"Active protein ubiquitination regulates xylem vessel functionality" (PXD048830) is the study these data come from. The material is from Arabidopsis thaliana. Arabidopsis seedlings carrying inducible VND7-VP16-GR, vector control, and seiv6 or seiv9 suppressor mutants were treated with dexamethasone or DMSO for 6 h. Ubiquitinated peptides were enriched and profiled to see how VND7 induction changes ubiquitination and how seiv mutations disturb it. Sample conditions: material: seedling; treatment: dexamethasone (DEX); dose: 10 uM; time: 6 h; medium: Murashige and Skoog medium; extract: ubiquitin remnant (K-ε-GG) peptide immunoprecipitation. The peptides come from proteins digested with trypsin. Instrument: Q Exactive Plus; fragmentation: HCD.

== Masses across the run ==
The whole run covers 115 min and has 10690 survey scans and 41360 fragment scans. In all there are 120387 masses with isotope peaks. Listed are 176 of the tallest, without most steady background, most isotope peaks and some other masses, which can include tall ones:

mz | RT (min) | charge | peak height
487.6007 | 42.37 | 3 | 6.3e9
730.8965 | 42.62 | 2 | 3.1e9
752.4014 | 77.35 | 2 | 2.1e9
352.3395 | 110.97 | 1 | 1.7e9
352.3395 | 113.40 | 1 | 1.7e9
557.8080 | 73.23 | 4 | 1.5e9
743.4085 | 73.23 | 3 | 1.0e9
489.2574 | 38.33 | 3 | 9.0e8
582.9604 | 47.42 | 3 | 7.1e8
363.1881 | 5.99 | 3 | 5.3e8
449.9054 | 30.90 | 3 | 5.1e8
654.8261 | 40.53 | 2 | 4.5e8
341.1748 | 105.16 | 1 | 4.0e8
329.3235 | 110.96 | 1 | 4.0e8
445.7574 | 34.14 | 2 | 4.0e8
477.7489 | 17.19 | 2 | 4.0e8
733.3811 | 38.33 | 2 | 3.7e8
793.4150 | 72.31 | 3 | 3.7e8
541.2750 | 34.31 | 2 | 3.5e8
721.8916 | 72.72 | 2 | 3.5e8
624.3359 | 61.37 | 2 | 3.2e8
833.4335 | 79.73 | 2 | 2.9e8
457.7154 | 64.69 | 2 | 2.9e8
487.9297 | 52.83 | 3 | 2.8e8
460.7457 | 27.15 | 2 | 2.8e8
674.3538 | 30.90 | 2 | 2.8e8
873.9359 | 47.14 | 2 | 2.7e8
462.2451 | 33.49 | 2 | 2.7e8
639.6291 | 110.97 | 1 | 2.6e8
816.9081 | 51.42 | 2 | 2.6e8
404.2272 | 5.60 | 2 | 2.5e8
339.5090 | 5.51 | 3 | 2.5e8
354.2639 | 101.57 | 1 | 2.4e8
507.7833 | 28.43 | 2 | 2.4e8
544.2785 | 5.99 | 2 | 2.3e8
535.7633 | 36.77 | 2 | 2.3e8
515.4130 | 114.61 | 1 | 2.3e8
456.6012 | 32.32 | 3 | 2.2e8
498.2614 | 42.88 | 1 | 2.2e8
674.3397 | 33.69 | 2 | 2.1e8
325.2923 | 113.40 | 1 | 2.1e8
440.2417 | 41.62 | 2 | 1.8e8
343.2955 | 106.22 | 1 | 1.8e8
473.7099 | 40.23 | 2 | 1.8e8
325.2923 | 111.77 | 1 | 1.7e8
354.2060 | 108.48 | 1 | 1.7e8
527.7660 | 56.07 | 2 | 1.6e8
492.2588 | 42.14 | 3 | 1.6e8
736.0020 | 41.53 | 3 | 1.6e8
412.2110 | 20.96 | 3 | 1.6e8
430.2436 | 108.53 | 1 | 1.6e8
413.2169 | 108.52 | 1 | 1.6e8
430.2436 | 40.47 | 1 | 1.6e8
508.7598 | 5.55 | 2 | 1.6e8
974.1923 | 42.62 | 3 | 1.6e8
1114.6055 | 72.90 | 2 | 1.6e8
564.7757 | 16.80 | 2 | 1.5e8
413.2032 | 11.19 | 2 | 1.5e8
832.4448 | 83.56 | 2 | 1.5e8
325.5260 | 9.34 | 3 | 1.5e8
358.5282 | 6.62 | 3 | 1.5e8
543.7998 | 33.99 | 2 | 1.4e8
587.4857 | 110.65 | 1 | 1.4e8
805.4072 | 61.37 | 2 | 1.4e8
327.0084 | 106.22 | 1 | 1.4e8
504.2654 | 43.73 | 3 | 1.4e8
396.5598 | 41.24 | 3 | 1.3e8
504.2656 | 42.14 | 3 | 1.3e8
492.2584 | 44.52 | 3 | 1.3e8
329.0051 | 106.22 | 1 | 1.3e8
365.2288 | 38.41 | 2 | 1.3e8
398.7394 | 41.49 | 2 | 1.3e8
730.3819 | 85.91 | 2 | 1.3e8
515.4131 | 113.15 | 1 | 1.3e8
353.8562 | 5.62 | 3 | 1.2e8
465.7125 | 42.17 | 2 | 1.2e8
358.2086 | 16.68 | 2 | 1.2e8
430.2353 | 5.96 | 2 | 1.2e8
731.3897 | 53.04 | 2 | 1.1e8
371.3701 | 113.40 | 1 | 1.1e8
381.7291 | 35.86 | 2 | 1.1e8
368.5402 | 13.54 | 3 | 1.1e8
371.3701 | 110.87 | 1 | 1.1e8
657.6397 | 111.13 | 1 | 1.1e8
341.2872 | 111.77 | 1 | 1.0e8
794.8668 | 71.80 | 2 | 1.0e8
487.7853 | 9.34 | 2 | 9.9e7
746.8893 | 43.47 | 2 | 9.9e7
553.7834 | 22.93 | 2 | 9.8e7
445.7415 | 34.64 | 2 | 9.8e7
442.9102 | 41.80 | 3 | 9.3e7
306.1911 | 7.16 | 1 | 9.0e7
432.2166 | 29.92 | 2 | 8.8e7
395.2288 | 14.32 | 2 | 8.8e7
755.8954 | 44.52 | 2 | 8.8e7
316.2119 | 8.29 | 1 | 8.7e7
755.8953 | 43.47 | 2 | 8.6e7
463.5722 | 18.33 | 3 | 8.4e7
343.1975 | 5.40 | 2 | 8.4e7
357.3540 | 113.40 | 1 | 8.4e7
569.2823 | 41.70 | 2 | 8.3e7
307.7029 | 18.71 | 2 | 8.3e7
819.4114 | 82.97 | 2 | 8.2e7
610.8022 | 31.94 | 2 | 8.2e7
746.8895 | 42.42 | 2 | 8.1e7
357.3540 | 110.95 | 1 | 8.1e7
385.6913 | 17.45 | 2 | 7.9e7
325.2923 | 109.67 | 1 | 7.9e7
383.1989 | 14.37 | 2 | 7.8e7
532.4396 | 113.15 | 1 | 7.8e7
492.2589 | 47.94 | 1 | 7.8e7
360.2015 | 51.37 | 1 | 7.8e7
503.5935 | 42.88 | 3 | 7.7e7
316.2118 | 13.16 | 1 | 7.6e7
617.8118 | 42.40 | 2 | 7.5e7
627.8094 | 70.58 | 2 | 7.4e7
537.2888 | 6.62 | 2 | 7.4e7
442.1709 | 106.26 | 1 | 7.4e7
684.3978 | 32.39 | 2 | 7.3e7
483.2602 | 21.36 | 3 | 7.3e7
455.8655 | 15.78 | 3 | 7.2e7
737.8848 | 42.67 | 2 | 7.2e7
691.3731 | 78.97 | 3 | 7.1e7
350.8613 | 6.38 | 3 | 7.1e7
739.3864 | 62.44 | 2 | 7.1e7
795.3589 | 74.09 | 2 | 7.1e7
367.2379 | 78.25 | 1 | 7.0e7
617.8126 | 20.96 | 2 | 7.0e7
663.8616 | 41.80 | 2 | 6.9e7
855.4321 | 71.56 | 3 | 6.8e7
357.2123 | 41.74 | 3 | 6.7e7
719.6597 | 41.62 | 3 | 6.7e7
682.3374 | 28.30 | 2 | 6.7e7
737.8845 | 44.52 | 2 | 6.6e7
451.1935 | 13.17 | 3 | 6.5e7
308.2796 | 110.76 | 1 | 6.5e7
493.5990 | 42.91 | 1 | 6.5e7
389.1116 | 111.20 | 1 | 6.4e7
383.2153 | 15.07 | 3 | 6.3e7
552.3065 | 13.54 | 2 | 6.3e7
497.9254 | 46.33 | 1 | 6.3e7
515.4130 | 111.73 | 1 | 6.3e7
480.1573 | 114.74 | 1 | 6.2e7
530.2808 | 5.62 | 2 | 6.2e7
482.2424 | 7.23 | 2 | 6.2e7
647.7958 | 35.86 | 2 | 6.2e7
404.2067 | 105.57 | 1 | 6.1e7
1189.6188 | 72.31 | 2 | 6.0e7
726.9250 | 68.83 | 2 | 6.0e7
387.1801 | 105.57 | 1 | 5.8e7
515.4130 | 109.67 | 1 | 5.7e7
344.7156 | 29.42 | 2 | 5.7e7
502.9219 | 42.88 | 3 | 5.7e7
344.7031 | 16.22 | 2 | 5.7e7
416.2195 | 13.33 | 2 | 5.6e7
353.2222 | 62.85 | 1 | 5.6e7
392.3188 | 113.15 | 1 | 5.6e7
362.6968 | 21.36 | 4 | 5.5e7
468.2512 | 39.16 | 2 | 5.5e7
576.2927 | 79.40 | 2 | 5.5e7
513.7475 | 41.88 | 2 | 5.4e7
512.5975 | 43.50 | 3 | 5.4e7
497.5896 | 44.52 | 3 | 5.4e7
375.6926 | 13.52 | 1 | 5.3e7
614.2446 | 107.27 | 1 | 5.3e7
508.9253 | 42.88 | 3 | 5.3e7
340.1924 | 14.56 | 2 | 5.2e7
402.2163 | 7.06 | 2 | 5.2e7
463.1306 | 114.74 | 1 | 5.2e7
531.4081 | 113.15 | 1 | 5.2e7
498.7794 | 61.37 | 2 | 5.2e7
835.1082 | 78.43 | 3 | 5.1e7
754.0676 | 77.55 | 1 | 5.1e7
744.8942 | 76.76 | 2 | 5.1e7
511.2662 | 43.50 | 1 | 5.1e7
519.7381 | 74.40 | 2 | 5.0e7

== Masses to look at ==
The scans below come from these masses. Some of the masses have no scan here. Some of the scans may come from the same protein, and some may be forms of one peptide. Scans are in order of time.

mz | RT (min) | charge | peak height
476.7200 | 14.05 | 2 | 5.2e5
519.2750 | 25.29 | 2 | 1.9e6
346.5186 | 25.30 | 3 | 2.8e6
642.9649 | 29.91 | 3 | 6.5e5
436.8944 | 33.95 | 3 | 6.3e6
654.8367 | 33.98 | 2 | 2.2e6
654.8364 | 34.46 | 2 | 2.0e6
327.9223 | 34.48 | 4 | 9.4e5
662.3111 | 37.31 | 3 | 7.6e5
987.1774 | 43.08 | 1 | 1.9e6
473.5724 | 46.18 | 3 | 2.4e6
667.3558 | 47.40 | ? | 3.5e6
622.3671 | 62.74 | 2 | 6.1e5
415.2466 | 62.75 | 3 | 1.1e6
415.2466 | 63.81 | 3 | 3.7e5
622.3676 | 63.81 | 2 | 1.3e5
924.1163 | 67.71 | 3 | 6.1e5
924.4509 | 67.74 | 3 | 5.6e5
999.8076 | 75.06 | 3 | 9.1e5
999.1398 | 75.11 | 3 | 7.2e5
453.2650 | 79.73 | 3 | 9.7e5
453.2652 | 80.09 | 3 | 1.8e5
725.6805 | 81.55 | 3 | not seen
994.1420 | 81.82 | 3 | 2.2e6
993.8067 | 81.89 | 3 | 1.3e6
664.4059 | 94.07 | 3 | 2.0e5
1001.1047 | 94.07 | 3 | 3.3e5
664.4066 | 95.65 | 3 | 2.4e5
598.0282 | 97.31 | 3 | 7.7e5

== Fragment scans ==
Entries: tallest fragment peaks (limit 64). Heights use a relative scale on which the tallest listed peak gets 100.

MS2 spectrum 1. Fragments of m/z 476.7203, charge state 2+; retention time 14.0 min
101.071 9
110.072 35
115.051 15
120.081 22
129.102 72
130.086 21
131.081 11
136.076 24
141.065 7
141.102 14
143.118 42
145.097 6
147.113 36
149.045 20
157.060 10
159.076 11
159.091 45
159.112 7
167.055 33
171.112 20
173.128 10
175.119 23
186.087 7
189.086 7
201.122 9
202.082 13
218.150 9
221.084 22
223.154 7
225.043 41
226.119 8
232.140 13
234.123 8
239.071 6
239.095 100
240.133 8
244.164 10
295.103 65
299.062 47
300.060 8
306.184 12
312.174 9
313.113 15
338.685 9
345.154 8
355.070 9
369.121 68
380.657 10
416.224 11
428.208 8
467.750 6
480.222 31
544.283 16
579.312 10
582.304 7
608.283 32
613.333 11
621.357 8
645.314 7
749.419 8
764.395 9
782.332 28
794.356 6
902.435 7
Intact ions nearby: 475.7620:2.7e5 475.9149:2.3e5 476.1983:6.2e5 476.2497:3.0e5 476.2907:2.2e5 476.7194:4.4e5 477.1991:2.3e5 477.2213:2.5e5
Best hit: TGWQAM[+15.9949]SR
Match probability: 0.90
Assigned peaks: 175.119 [y_1], 480.222 [y_4], 608.283 [y_5], 794.356 [y_6], 159.076 [b_2], 345.154 [b_3], 416.224 [y_4-CH4SO], 544.283 [y_5-CH4SO], 141.065 [b_2-H2O], 131.081 [a_2], 101.071 [immonium Q], 159.091 [immonium W]

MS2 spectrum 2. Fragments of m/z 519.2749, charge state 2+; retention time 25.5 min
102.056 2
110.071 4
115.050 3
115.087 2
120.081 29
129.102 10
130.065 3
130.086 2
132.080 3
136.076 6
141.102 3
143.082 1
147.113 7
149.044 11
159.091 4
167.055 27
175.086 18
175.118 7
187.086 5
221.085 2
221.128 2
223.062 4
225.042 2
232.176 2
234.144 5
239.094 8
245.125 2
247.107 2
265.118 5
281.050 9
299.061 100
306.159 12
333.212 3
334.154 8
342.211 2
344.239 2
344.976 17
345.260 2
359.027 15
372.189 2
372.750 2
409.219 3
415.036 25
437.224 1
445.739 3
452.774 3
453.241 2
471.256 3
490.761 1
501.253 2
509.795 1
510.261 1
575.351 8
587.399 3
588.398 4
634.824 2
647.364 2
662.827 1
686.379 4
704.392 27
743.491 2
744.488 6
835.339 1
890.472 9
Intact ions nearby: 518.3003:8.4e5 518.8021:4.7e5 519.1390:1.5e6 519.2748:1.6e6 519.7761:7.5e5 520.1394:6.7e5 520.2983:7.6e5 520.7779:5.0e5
Best hit: FWEK[+114.0429]VSK
Match probability: 0.99
Assigned peaks: 147.113 [y_1], 234.144 [y_2], 333.212 [y_3], 575.351 [y_4], 704.392 [y_5], 890.472 [y_6], 445.739 [y_6++], 334.154 [b_2], 129.102 [y_1-H2O], 130.086 [y_1-NH3], 686.379 [y_5-H2O], 306.159 [a_2], 453.241 [int(EK[+114.0429]V-H2O)], 471.256 [int(EK[+114.0429]V)], 102.056 [immonium E], 120.081 [immonium F], 159.091 [immonium W]

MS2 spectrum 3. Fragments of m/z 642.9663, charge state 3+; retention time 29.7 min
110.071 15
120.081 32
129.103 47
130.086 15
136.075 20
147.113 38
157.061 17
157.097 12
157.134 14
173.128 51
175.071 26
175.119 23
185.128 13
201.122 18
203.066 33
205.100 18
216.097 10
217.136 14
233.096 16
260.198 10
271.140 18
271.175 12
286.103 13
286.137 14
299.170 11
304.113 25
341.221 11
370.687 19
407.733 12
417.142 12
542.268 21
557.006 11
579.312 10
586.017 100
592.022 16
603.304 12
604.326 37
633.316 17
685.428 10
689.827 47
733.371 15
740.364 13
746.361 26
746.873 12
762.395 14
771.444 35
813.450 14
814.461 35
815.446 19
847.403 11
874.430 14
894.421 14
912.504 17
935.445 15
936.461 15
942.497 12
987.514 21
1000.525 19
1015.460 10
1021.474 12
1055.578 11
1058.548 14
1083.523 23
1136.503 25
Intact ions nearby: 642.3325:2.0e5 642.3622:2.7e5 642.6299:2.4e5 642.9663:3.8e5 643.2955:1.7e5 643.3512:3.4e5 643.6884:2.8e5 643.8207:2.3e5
Best hit: SDTMIK[+114.0429]DSSNESQEIK via the M+1 peak
Match probability: 0.99
Assigned peaks: 147.113 [y_1], 260.198 [y_2], 604.326 [y_5], 733.371 [y_6], 847.403 [y_7], 1021.474 [y_9], 1136.503 [y_10], 689.827 [y_11++], 746.361 [y_12++], 203.066 [b_2], 304.113 [b_3], 129.103 [y_1-H2O], 130.086 [y_1-NH3], 286.103 [b_3-H2O], 417.142 [b_4-H2O], 175.071 [a_2]

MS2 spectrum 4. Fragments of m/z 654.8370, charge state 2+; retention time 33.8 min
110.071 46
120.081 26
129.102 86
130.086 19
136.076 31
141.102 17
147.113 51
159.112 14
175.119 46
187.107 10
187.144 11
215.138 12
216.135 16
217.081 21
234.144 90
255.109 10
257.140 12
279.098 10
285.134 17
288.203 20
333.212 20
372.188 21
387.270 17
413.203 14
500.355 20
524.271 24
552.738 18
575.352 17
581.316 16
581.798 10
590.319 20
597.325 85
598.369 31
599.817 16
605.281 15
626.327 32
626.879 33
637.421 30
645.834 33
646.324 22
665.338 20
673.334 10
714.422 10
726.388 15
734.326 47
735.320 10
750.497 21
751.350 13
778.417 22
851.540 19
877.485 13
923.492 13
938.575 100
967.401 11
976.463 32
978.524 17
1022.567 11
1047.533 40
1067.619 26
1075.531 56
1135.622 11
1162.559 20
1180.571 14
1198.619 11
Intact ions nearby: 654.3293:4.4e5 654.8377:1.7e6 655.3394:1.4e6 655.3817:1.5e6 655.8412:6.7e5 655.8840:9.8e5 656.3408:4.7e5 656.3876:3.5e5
Relative to scan 2, this peptide measures about 271.12 Da heavier. Recurring here: scan 2's y_1, y_2, y_3 and y_4. Moved by the same mass: that scan's b_2 to 605.281 (b_4 here).
Best hit: DRFWEK[+114.0429]VSK
Match probability: 0.99
Assigned peaks: 147.113 [y_1], 234.144 [y_2], 333.212 [y_3], 575.352 [y_4], 597.325 [y_8++], 605.281 [b_4], 734.326 [b_5], 976.463 [b_6], 1075.531 [b_7], 1162.559 [b_8], 129.102 [y_1-H2O], 130.086 [y_1-NH3], 216.135 [y_2-H2O], 255.109 [b_2-NH3], 1047.533 [a_7], 645.834 [precursor-H2O++], 646.324 [precursor-NH3++], 120.081 [immonium F]

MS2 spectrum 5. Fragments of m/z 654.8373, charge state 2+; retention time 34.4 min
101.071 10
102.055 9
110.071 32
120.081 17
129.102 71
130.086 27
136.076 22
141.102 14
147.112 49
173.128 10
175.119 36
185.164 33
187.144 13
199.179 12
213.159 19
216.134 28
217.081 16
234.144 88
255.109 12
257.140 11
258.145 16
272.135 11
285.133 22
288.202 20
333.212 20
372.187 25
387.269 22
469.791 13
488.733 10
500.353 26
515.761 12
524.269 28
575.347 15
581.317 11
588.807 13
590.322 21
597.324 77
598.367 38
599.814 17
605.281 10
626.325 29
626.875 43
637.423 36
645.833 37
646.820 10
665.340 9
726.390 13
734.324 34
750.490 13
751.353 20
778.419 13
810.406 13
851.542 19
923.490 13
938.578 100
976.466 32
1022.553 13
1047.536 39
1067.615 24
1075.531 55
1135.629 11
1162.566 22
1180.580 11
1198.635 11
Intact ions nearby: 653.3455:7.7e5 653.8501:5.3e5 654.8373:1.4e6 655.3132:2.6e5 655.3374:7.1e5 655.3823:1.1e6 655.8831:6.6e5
The same precursor as scan 4. The peaks in common include scan 4's b_6, b_7, b_8, y_1, y_2, y_3, y_4 and y_8++.
Best hit: DRFWEK[+114.0429]VSK
Match probability: 0.99
Assigned peaks: 147.112 [y_1], 234.144 [y_2], 333.212 [y_3], 575.347 [y_4], 597.324 [y_8++], 272.135 [b_2], 605.281 [b_4], 734.324 [b_5], 976.466 [b_6], 488.733 [b_6++], 1075.531 [b_7], 1162.566 [b_8], 129.102 [y_1-H2O], 130.086 [y_1-NH3], 216.134 [y_2-H2O], 588.807 [y_8-NH3++], 255.109 [b_2-NH3], 1047.536 [a_7], 645.833 [precursor-H2O++], 102.055 [immonium E], 120.081 [immonium F]

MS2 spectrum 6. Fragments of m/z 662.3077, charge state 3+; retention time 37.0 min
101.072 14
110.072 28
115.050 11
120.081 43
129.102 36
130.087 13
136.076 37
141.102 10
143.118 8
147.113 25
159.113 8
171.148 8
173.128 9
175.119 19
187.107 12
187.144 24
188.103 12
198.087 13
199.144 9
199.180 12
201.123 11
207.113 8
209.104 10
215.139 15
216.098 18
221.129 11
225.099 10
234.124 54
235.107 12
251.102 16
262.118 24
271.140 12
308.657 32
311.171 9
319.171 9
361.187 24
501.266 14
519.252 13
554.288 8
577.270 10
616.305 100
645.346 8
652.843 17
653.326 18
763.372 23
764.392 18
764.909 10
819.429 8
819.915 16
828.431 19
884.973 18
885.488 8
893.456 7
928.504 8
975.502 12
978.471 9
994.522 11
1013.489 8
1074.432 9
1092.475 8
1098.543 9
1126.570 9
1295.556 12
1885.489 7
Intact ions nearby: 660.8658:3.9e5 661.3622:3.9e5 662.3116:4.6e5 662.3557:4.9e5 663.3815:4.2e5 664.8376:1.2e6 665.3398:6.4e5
Best hit: NFVSK[+114.0429]DSN[+0.9840]SQFPAESGR
Match probability: 0.70
Close rivals: NFVSK[+114.0429]DSNSQFPAESGR via the M+1 peak (0.15)
Assigned peaks (top candidate): 175.119 [y_1], 319.171 [y_3], 519.252 [y_5], 616.305 [y_6], 308.657 [y_6++], 763.372 [y_7], 978.471 [y_9], 1295.556 [y_12], 262.118 [b_2], 361.187 [b_3], 216.098 [y_4-NH3++], 234.124 [a_2], 101.072 [immonium Q], 120.081 [immonium F]

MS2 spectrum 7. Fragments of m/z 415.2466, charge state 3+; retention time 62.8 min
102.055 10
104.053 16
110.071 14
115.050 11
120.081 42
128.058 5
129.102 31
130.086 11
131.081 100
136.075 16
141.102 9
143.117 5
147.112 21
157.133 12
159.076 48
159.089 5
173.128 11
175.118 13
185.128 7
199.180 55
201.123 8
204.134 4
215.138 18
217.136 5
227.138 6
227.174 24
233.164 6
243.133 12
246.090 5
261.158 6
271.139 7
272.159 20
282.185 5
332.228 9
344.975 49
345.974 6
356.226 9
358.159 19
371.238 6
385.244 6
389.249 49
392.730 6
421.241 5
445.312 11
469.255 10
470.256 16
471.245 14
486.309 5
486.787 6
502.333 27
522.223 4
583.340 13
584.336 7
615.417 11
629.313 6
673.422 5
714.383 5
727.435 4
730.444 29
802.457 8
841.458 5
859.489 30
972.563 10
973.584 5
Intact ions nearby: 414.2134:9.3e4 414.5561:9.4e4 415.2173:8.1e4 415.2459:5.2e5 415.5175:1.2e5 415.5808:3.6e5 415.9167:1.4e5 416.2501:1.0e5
Best hit: SALLEDLIK[+114.0429]K
Match probability: 0.99
Assigned peaks: 147.112 [y_1], 389.249 [y_2], 502.333 [y_3], 615.417 [y_4], 730.444 [y_5], 859.489 [y_6], 972.563 [y_7], 486.787 [y_7++], 159.076 [b_2], 272.159 [b_3], 385.244 [b_4], 629.313 [b_6], 129.102 [y_1-H2O], 130.086 [y_1-NH3], 371.238 [y_2-H2O], 421.241 [y_6-H2O++], 131.081 [a_2], 358.159 [int(LED)], 471.245 [int(LLED)], 584.336 [int(DLIK[+114.0429])], 102.055 [immonium E]

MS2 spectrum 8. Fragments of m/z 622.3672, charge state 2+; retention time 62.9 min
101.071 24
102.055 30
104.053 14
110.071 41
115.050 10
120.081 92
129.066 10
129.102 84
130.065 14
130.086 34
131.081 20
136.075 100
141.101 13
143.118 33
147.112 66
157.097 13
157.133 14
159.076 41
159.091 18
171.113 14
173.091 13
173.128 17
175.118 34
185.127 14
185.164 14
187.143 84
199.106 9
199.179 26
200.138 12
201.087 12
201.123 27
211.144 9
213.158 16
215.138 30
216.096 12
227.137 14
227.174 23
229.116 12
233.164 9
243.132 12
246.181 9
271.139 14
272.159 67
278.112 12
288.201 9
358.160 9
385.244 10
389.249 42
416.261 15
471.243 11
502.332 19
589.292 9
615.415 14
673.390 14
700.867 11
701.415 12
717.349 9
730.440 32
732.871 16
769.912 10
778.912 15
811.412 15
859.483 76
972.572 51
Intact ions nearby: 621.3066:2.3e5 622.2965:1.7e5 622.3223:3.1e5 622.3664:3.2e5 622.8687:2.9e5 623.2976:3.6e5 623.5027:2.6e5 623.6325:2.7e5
The same neutral mass as scan 7, at another charge and at about the same time. Shared peaks include scan 7's b_4, y_1, y_2, y_3, y_4, y_5, y_6 and y_7.
Best hit: SALLEDLIK[+114.0429]K
Match probability: 0.99
Assigned peaks: 147.112 [y_1], 389.249 [y_2], 502.332 [y_3], 615.415 [y_4], 730.440 [y_5], 859.483 [y_6], 972.572 [y_7], 159.076 [b_2], 272.159 [b_3], 385.244 [b_4], 129.102 [y_1-H2O], 130.086 [y_1-NH3], 131.081 [a_2], 358.160 [int(LED)], 471.243 [int(LLED)], 102.055 [immonium E]

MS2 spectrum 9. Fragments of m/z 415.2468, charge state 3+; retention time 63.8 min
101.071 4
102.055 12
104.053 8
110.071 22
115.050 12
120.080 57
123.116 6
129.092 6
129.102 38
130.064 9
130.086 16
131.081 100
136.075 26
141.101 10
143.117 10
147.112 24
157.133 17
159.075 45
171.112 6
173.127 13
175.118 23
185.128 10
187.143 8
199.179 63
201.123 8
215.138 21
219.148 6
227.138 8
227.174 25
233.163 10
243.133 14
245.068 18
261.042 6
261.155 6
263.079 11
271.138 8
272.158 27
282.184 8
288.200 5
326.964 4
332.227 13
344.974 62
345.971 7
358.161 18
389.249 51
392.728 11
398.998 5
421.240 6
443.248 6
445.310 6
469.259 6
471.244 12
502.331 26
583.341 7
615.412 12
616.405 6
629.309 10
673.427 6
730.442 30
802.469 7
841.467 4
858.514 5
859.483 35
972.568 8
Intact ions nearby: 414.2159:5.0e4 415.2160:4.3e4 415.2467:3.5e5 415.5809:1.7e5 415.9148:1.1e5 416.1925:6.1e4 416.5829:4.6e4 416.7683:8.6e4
Same precursor as scan 7. Recurring here: scan 7's b_6, y_1, y_2, y_3, y_4, y_5, y_6 and y_7.
Best hit: SALLEDLIK[+114.0429]K
Match probability: 0.99
Assigned peaks: 147.112 [y_1], 389.249 [y_2], 502.331 [y_3], 615.412 [y_4], 730.442 [y_5], 859.483 [y_6], 972.568 [y_7], 159.075 [b_2], 272.158 [b_3], 629.309 [b_6], 129.102 [y_1-H2O], 130.086 [y_1-NH3], 841.467 [y_6-H2O], 421.240 [y_6-H2O++], 131.081 [a_2], 358.161 [int(LED)], 471.244 [int(LLED)], 102.055 [immonium E]

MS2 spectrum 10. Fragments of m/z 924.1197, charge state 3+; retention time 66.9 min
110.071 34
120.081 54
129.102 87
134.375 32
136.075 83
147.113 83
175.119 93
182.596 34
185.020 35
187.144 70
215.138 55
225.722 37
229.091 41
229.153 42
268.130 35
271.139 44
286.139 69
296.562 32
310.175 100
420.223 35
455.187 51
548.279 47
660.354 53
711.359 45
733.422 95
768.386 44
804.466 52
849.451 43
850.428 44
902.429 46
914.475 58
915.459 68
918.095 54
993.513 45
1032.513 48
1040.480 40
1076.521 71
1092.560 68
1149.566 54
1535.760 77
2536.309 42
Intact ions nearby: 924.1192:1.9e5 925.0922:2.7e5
Best hit: AATNNFSSDNIVSESGEK[+114.0429]APNLVYK via the M+1 peak
Match probability: 0.90
Assigned peaks: 147.113 [y_1], 310.175 [y_2], 733.422 [y_6], 804.466 [y_7], 660.354 [y_11++], 1535.760 [y_13], 768.386 [y_13++], 1032.513 [y_18++], 1149.566 [y_20++], 129.102 [y_1-H2O], 455.187 [b_5-NH3], 918.095 [precursor-NH3+++], 120.081 [immonium F], 136.075 [immonium Y]

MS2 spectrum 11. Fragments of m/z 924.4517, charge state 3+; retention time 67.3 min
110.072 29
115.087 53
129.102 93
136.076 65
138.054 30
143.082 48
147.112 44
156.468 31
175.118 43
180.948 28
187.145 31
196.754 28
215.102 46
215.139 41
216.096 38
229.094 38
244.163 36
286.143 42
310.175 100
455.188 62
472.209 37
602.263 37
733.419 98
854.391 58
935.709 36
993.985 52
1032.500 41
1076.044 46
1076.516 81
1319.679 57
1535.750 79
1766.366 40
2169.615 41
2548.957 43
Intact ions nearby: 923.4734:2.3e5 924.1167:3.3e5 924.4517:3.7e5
Best hit: AATNNFSSDNIVSESGEK[+114.0429]APNLVYK via the M+2 peak
Match probability: 0.85
Assigned peaks: 147.112 [y_1], 310.175 [y_2], 733.419 [y_6], 1319.679 [y_11], 1535.750 [y_13], 1032.500 [y_18++], 1076.044 [y_19++], 143.082 [b_2], 472.209 [b_5], 129.102 [y_1-H2O], 455.188 [b_5-NH3], 602.263 [b_6-NH3], 115.087 [a_2], 216.096 [int(TN)], 136.076 [immonium Y]

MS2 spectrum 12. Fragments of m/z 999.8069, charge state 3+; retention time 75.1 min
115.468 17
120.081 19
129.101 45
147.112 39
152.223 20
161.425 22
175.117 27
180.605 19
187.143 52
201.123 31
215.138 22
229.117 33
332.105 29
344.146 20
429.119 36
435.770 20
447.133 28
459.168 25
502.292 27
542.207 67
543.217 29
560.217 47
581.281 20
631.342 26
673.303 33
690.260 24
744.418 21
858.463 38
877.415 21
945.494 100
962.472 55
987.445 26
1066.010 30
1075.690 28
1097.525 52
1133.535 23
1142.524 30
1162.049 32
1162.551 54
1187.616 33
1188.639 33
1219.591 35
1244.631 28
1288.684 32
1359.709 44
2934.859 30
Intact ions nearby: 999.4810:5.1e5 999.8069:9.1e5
Best hit: IDDDTLEGDVSTM[+15.9949]DLATK[+114.0429]SNLENLQK via the M+2 peak
Match probability: 0.99
Assigned peaks: 147.112 [y_1], 502.292 [y_4], 631.342 [y_5], 744.418 [y_6], 858.463 [y_7], 945.494 [y_8], 1187.616 [y_9], 1288.684 [y_10], 1359.709 [y_11], 1097.525 [y_19++], 1162.049 [y_20++], 229.117 [b_2], 344.146 [b_3], 459.168 [b_4], 560.217 [b_5], 673.303 [b_6], 129.101 [y_1-H2O], 542.207 [b_5-H2O], 201.123 [a_2], 187.143 [int(TL-CO)], 215.138 [int(TL)], 332.105 [int(DDT)], 447.133 [int(DDDT)], 1162.551 [y_20++ 13C]

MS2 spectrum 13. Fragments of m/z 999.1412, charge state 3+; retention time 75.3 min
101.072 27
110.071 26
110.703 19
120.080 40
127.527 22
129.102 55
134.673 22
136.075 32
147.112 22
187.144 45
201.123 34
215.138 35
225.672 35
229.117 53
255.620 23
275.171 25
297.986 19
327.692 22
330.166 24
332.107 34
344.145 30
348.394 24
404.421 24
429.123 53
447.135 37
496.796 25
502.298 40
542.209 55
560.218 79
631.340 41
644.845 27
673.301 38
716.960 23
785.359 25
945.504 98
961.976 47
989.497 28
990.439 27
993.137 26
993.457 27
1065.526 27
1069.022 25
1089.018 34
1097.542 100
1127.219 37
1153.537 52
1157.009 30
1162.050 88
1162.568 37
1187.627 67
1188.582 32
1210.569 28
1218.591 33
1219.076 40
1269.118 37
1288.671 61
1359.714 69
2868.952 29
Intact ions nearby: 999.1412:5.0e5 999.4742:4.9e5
Best hit: IDDDTLEGDVSTM[+15.9949]DLATK[+114.0429]SNLENLQK
Match probability: 0.99
Assigned peaks: 147.112 [y_1], 275.171 [y_2], 502.298 [y_4], 631.340 [y_5], 945.504 [y_8], 1187.627 [y_9], 1288.671 [y_10], 644.845 [y_10++], 1359.714 [y_11], 961.976 [y_16++], 1069.022 [y_18++], 1097.542 [y_19++], 1162.050 [y_20++], 1218.591 [y_21++], 1269.118 [y_22++], 229.117 [b_2], 344.145 [b_3], 560.218 [b_5], 673.301 [b_6], 129.102 [y_1-H2O], 1089.018 [y_19-NH3++], 1153.537 [y_20-NH3++], 542.209 [b_5-H2O], 201.123 [a_2], 993.137 [precursor-H2O+++], 993.457 [precursor-NH3+++], 187.144 [int(TL-CO)], 215.138 [int(TL)], 330.166 [int(DTL)], 332.107 [int(DDT)], 447.135 [int(DDDT)], 101.072 [immonium Q]

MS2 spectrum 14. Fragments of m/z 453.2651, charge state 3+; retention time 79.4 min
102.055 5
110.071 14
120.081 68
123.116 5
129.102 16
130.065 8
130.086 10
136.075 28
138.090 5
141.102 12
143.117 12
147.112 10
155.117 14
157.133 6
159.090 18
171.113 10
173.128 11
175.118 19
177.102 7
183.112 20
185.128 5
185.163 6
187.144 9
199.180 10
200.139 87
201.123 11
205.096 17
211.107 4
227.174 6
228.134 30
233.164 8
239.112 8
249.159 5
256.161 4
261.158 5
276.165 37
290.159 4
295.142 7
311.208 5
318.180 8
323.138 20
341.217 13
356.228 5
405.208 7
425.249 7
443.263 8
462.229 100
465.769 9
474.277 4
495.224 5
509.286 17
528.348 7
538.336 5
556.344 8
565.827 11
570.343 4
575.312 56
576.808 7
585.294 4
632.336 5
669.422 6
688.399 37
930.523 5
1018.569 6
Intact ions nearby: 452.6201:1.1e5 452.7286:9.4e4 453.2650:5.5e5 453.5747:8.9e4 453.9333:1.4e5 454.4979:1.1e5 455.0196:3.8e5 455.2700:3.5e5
Best hit: NLLSK[+114.0429]LLGETR
Match probability: 0.99
Assigned peaks: 175.118 [y_1], 276.165 [y_2], 405.208 [y_3], 462.229 [y_4], 575.312 [y_5], 688.399 [y_6], 465.769 [y_7++], 509.286 [y_8++], 565.827 [y_9++], 228.134 [b_2], 341.217 [b_3], 211.107 [b_2-NH3], 200.139 [a_2], 143.117 [int(LG-CO)], 171.113 [int(LG)], 173.128 [int(LS-CO)], 183.112 [int(LS-H2O)], 199.180 [int(LL-CO)], 201.123 [int(LS)], 227.174 [int(LL)], 356.228 [int(K[+114.0429]L)], 556.344 [int(LLSK[+114.0429])], 102.055 [immonium E]

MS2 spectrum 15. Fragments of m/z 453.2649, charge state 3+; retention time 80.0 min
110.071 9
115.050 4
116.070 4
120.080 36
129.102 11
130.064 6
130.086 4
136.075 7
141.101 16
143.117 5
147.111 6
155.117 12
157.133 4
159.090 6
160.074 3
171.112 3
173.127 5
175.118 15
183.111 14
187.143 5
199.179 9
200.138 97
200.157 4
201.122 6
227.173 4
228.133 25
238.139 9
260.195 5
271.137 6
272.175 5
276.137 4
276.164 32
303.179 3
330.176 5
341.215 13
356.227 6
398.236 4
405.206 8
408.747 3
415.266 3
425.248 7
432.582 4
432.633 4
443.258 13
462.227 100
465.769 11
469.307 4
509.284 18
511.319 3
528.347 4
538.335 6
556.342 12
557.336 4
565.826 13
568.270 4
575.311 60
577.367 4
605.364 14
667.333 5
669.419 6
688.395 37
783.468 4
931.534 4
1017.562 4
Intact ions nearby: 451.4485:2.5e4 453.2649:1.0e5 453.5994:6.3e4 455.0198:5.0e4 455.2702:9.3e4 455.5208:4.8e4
Same precursor as scan 14. Shared peaks include scan 14's y_2, y_3, y_4, y_5, y_6, y_7++, y_8++ and y_9++.
Best hit: NLLSK[+114.0429]LLGETR
Match probability: 0.99
Assigned peaks: 175.118 [y_1], 276.164 [y_2], 405.206 [y_3], 462.227 [y_4], 575.311 [y_5], 688.395 [y_6], 465.769 [y_7++], 1017.562 [y_8], 509.284 [y_8++], 565.826 [y_9++], 228.133 [b_2], 341.215 [b_3], 783.468 [b_6], 200.138 [a_2], 143.117 [int(LG-CO)], 171.112 [int(LG)], 173.127 [int(LS-CO)], 183.111 [int(LS-H2O)], 199.179 [int(LL-CO)], 201.122 [int(LS)], 227.173 [int(LL)], 330.176 [int(SK[+114.0429])], 356.227 [int(K[+114.0429]L)], 425.248 [int(LSK[+114.0429]-H2O)], 443.258 [int(LSK[+114.0429])], 469.307 [int(K[+114.0429]LL)], 556.342 [int(LLSK[+114.0429])]

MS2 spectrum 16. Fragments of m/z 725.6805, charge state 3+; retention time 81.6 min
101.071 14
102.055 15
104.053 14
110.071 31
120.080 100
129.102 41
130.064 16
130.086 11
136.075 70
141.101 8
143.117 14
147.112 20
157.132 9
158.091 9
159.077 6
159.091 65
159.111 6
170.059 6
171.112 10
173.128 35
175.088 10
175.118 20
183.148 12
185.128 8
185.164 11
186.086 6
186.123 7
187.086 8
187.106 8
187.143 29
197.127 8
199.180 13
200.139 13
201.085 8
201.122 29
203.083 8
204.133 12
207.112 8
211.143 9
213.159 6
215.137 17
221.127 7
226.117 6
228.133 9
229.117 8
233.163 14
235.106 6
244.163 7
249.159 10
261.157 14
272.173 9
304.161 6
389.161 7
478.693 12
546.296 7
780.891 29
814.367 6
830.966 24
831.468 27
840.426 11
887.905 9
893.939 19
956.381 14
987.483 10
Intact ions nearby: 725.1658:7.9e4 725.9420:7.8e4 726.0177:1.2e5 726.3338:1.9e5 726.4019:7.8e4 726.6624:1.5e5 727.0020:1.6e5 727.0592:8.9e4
Best hit: MAWPEPK[+114.0429]QFAEEAWGVGK
Match probability: 0.90
Assigned peaks: 147.112 [y_1], 204.133 [y_2], 546.296 [y_5], 780.891 [y_13++], 893.939 [y_15++], 203.083 [b_2], 389.161 [b_3], 129.102 [y_1-H2O], 130.086 [y_1-NH3], 186.123 [y_2-H2O], 187.106 [y_2-NH3], 175.088 [a_2], 101.071 [immonium Q], 102.055 [immonium E], 104.053 [immonium M], 120.080 [immonium F], 159.091 [immonium W]

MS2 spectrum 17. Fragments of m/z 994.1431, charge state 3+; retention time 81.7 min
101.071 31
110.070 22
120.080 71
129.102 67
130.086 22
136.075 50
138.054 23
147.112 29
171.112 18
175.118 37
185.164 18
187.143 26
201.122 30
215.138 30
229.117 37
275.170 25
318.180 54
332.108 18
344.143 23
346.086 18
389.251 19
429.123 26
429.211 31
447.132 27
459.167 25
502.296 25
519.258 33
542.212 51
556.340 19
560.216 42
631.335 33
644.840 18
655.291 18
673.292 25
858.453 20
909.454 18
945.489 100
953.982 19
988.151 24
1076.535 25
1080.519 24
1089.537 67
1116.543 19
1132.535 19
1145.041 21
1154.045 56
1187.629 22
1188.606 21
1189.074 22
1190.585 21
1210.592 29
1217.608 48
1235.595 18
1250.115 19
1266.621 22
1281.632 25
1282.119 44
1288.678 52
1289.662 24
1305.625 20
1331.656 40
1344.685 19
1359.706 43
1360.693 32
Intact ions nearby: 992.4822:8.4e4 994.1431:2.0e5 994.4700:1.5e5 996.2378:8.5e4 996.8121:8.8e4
Best hit: IDDDTLEGDVSTMDLATK[+114.0429]SNLENLQK via the M+1 peak
Match probability: 0.99
Assigned peaks: 147.112 [y_1], 275.170 [y_2], 502.296 [y_4], 631.335 [y_5], 858.453 [y_7], 945.489 [y_8], 1187.629 [y_9], 1288.678 [y_10], 644.840 [y_10++], 1359.706 [y_11], 953.982 [y_16++], 1089.537 [y_19++], 1154.045 [y_20++], 1210.592 [y_21++], 229.117 [b_2], 344.143 [b_3], 459.167 [b_4], 560.216 [b_5], 673.292 [b_6], 129.102 [y_1-H2O], 130.086 [y_1-NH3], 1080.519 [y_19-H2O++], 1145.041 [y_20-H2O++], 542.212 [b_5-H2O], 655.291 [b_6-H2O], 201.122 [a_2], 187.143 [int(TL-CO)], 215.138 [int(TL)], 332.108 [int(DDT)], 346.086 [int(DDD)], 447.132 [int(DDDT)], 101.071 [immonium Q]

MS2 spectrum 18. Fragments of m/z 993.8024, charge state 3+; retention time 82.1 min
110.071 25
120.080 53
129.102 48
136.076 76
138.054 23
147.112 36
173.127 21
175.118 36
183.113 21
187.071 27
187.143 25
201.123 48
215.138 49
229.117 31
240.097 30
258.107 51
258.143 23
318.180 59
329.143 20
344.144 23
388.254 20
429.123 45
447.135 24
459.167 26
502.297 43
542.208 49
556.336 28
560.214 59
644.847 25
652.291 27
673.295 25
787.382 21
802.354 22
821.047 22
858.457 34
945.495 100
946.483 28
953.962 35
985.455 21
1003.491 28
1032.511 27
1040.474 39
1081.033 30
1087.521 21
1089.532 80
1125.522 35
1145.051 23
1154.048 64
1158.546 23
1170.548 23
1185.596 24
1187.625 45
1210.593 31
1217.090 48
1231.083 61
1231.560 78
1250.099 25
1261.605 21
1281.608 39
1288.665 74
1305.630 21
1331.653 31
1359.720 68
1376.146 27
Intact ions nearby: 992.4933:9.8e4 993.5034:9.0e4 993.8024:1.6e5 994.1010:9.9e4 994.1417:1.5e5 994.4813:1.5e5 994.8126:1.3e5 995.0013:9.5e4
Against scan 13, this peptide measures about 16.02 Da lighter. The peaks in common include that scan's b_6, y_1, y_4, y_8, y_9, y_10, y_10++ and y_11. Shifted by that mass, divided by the ion's charge: scan 13's y_16++ to 953.962, y_19++ to 1089.532, y_20++ to 1154.048, y_21++ to 1210.593.
Best hit: IDDDTLEGDVSTMDLATK[+114.0429]SNLENLQK
Match probability: 0.90
Assigned peaks: 147.112 [y_1], 388.254 [y_3], 502.297 [y_4], 858.457 [y_7], 945.495 [y_8], 1187.625 [y_9], 1288.665 [y_10], 644.847 [y_10++], 1359.720 [y_11], 953.962 [y_16++], 1003.491 [y_17++], 1089.532 [y_19++], 1154.048 [y_20++], 1210.593 [y_21++], 1376.146 [y_24++], 229.117 [b_2], 344.144 [b_3], 459.167 [b_4], 560.214 [b_5], 673.295 [b_6], 802.354 [b_7], 129.102 [y_1-H2O], 258.143 [y_2-NH3], 1081.033 [y_19-NH3++], 1145.051 [y_20-H2O++], 542.208 [b_5-H2O], 201.123 [a_2], 187.071 [int(EG)], 187.143 [int(TL-CO)], 215.138 [int(TL)], 447.135 [int(DDDT)]

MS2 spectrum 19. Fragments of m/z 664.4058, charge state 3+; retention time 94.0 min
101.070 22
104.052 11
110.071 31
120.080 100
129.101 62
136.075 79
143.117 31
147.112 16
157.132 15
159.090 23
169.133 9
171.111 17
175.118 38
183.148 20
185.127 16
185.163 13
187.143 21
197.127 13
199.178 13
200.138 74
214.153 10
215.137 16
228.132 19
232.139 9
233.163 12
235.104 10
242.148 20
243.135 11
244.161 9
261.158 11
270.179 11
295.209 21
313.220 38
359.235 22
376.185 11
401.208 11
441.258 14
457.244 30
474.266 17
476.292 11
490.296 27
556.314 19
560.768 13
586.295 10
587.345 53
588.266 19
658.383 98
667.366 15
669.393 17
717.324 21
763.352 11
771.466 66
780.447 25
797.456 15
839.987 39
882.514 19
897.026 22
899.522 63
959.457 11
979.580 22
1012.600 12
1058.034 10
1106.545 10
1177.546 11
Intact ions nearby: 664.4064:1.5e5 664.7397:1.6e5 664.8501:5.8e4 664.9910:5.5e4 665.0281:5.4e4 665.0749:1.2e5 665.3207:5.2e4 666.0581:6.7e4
Best hit: AKLPIK[+114.0429]DVIQLALDLAR
Match probability: 0.99
Assigned peaks: 175.118 [y_1], 359.235 [y_3], 474.266 [y_4], 587.345 [y_5], 658.383 [y_6], 771.466 [y_7], 899.522 [y_8], 1012.600 [y_9], 839.987 [y_14++], 200.138 [b_2], 313.220 [b_3], 979.580 [b_8], 490.296 [b_8++], 441.258 [y_8-H2O++], 295.209 [b_3-H2O], 197.127 [b_4-NH3++], 157.132 [int(LA-CO)], 185.127 [int(LA)], 214.153 [int(IQ-CO)], 242.148 [int(IQ)], 667.366 [int(PIK[+114.0429]DV)], 101.070 [immonium Q]

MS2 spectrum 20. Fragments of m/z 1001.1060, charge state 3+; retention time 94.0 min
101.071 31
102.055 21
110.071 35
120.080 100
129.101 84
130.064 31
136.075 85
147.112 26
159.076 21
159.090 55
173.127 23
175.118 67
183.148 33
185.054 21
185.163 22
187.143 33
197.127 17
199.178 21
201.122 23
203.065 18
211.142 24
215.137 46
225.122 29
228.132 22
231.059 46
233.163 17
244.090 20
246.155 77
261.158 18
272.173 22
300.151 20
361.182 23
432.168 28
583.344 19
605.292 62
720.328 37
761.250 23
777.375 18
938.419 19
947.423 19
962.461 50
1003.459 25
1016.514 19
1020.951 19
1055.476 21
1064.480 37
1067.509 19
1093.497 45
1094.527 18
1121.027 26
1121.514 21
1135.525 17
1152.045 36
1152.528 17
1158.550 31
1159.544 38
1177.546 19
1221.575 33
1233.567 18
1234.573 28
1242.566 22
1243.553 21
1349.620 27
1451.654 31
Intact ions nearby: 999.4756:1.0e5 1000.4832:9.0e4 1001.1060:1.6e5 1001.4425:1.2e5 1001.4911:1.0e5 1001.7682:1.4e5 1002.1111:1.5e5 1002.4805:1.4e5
Best hit: DDEGTNELSFQEWTQQMK[+114.0429]DMLDAR
Match probability: 0.99
Assigned peaks: 175.118 [y_1], 246.155 [y_2], 361.182 [y_3], 605.292 [y_5], 720.328 [y_6], 962.461 [y_7], 1093.497 [y_8], 1221.575 [y_9], 1349.620 [y_10], 947.423 [y_14++], 1020.951 [y_15++], 1064.480 [y_16++], 1121.027 [y_17++], 1242.566 [y_19++], 231.059 [b_2], 761.250 [b_7], 938.419 [y_14-H2O++], 1055.476 [y_16-H2O++], 1233.567 [y_19-H2O++], 203.065 [a_2], 300.151 [int(LDA)], 101.071 [immonium Q], 102.055 [immonium E], 120.080 [immonium F], 159.090 [immonium W]

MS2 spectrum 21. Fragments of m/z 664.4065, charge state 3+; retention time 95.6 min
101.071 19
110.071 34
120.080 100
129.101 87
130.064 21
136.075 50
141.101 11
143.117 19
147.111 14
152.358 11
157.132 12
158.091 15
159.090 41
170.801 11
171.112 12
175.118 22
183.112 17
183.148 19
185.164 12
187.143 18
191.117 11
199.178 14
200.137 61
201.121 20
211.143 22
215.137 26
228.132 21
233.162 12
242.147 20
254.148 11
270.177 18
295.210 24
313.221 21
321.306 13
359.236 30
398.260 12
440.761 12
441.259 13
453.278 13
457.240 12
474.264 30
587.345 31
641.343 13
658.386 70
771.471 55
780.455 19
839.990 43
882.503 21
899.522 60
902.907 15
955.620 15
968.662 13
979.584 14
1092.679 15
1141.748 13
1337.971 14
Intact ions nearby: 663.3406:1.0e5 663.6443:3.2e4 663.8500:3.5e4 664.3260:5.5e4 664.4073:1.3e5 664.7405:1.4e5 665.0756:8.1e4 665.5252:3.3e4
The same precursor as scan 19, but 2 min later. Shared peaks include scan 19's y_1, y_3, y_4, y_5, y_6, y_7, y_8 and y_14++.
Best hit: AKLPIK[+114.0429]DVIQLALDLAR
Match probability: 0.99
Assigned peaks: 175.118 [y_1], 359.236 [y_3], 474.264 [y_4], 587.345 [y_5], 658.386 [y_6], 771.471 [y_7], 899.522 [y_8], 839.990 [y_14++], 200.137 [b_2], 313.221 [b_3], 440.761 [b_7++], 979.584 [b_8], 1092.679 [b_9], 158.091 [y_1-NH3], 457.240 [y_4-NH3], 882.503 [y_8-NH3], 441.259 [y_8-H2O++], 183.112 [b_2-NH3], 295.210 [b_3-H2O], 183.148 [int(LP-CO)], 211.143 [int(LP)], 242.147 [int(IQ)], 453.278 [int(PIK[+114.0429])], 780.455 [int(PIK[+114.0429]DVI)], 101.071 [immonium Q]

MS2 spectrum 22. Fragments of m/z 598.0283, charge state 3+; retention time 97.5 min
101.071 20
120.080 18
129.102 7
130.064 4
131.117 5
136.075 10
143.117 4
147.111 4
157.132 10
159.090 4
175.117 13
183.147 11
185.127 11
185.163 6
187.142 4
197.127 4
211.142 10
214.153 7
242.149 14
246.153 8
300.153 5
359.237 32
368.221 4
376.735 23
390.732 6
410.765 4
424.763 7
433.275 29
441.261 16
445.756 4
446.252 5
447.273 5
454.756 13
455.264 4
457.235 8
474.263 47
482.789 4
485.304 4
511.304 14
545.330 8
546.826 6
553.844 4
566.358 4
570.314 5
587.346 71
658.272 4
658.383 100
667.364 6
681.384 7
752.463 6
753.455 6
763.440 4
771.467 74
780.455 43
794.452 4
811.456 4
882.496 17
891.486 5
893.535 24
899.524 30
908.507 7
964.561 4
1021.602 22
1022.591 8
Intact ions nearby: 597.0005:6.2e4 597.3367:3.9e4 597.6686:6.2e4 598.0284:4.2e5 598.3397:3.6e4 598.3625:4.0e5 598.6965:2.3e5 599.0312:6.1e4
Relative to scan 19, this peptide measures about 199.13 Da lighter. The peaks in common include scan 19's y_1, y_3, y_4, y_5, y_6, y_7 and y_8. Moved by the same mass, divided by the ion's charge: that scan's b_8 to 780.455 (b_6 here), b_8++ to 390.732 (b_6++ here).
Best hit: LPIK[+114.0429]DVIQLALDLAR
Match probability: 0.99
Assigned peaks: 175.117 [y_1], 246.153 [y_2], 359.237 [y_3], 474.263 [y_4], 587.346 [y_5], 658.383 [y_6], 771.467 [y_7], 899.524 [y_8], 211.142 [b_2], 566.358 [b_4], 681.384 [b_5], 780.455 [b_6], 390.732 [b_6++], 893.535 [b_7], 447.273 [b_7++], 1021.602 [b_8], 511.304 [b_8++], 457.235 [y_4-NH3], 570.314 [y_5-NH3], 753.455 [y_7-H2O], 882.496 [y_8-NH3], 441.261 [y_8-H2O++], 183.147 [a_2], 752.463 [a_6], 157.132 [int(LA-CO)], 185.127 [int(LA)], 214.153 [int(IQ-CO)], 242.149 [int(IQ)], 300.153 [int(ALD)], 101.071 [immonium Q]

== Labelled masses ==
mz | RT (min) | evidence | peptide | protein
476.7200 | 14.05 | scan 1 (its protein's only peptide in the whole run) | TGWQAM[+15.9949]SR | EXPA1 (rests on one peptide)
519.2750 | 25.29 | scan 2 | FWEK[+114.0429]VSK | HMT-1
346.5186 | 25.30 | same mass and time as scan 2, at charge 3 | FWEK[+114.0429]VSK | HMT-1
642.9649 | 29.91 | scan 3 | SDTMIK[+114.0429]DSSNESQEIK via the M+1 peak | PLP1
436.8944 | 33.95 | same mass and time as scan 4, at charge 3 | DRFWEK[+114.0429]VSK | HMT-1
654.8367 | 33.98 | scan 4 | DRFWEK[+114.0429]VSK | HMT-1
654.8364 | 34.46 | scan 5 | DRFWEK[+114.0429]VSK | HMT-1
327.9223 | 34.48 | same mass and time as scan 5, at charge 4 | DRFWEK[+114.0429]VSK | HMT-1
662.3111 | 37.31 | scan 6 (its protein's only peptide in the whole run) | NFVSK[+114.0429]DSN[+0.9840]SQFPAESGR (uncertain) | hypothetical protein (A0A7G2EZL9) (rests on one peptide)
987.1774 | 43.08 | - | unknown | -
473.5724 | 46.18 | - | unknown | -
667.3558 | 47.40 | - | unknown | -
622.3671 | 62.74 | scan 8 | SALLEDLIK[+114.0429]K | HMT-1
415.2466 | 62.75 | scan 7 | SALLEDLIK[+114.0429]K | HMT-1
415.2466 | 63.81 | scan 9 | SALLEDLIK[+114.0429]K | HMT-1
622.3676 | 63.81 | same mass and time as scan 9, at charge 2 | SALLEDLIK[+114.0429]K | HMT-1
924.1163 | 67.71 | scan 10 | AATNNFSSDNIVSESGEK[+114.0429]APNLVYK via the M+1 peak | BSK1
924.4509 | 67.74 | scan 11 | AATNNFSSDNIVSESGEK[+114.0429]APNLVYK via the M+2 peak | BSK1
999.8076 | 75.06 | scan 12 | IDDDTLEGDVSTM[+15.9949]DLATK[+114.0429]SNLENLQK via the M+2 peak | PLP1
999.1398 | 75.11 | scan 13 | IDDDTLEGDVSTM[+15.9949]DLATK[+114.0429]SNLENLQK | PLP1
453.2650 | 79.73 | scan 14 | NLLSK[+114.0429]LLGETR | PLP1
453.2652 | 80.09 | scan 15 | NLLSK[+114.0429]LLGETR | PLP1
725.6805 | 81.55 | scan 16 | MAWPEPK[+114.0429]QFAEEAWGVGK | BSK1
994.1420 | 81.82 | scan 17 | IDDDTLEGDVSTMDLATK[+114.0429]SNLENLQK via the M+1 peak | PLP1
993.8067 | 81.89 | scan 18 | IDDDTLEGDVSTMDLATK[+114.0429]SNLENLQK | PLP1
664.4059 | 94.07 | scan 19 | AKLPIK[+114.0429]DVIQLALDLAR | hypothetical protein (A0A7G2EX61)
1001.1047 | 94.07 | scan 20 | DDEGTNELSFQEWTQQMK[+114.0429]DMLDAR | BSK1
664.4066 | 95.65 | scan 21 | AKLPIK[+114.0429]DVIQLALDLAR | hypothetical protein (A0A7G2EX61)
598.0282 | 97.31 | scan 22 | LPIK[+114.0429]DVIQLALDLAR | hypothetical protein (A0A7G2EX61)

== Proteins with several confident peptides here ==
- Scans 2, 4, 5, 7, 8 and 9: 3 peptides of Homocysteine S-methyltransferase 1 (HMT-1, Q9SDL7). These scans cover residues 7-16 and 108-116 of its 326 residues.
- Scans 3, 12, 13, 14, 15, 17 and 18: 3 peptides of Patatin-like protein 1 (PLP1, O23179). These scans cover residues 132-142, 323-348 and 399-414 of its 414 residues.
- Scans 10, 11, 16 and 20: 3 peptides of Serine/threonine-protein kinase BSK1 (BSK1, Q944A7). These scans cover residues 68-92, 109-126 and 384-407 of its 512 residues.
- Scans 19, 21 and 22: 2 peptides of hypothetical protein (AT9943_LOCUS14375, A0A7G2EX61). These scans cover residues 203-219 of its 748 residues.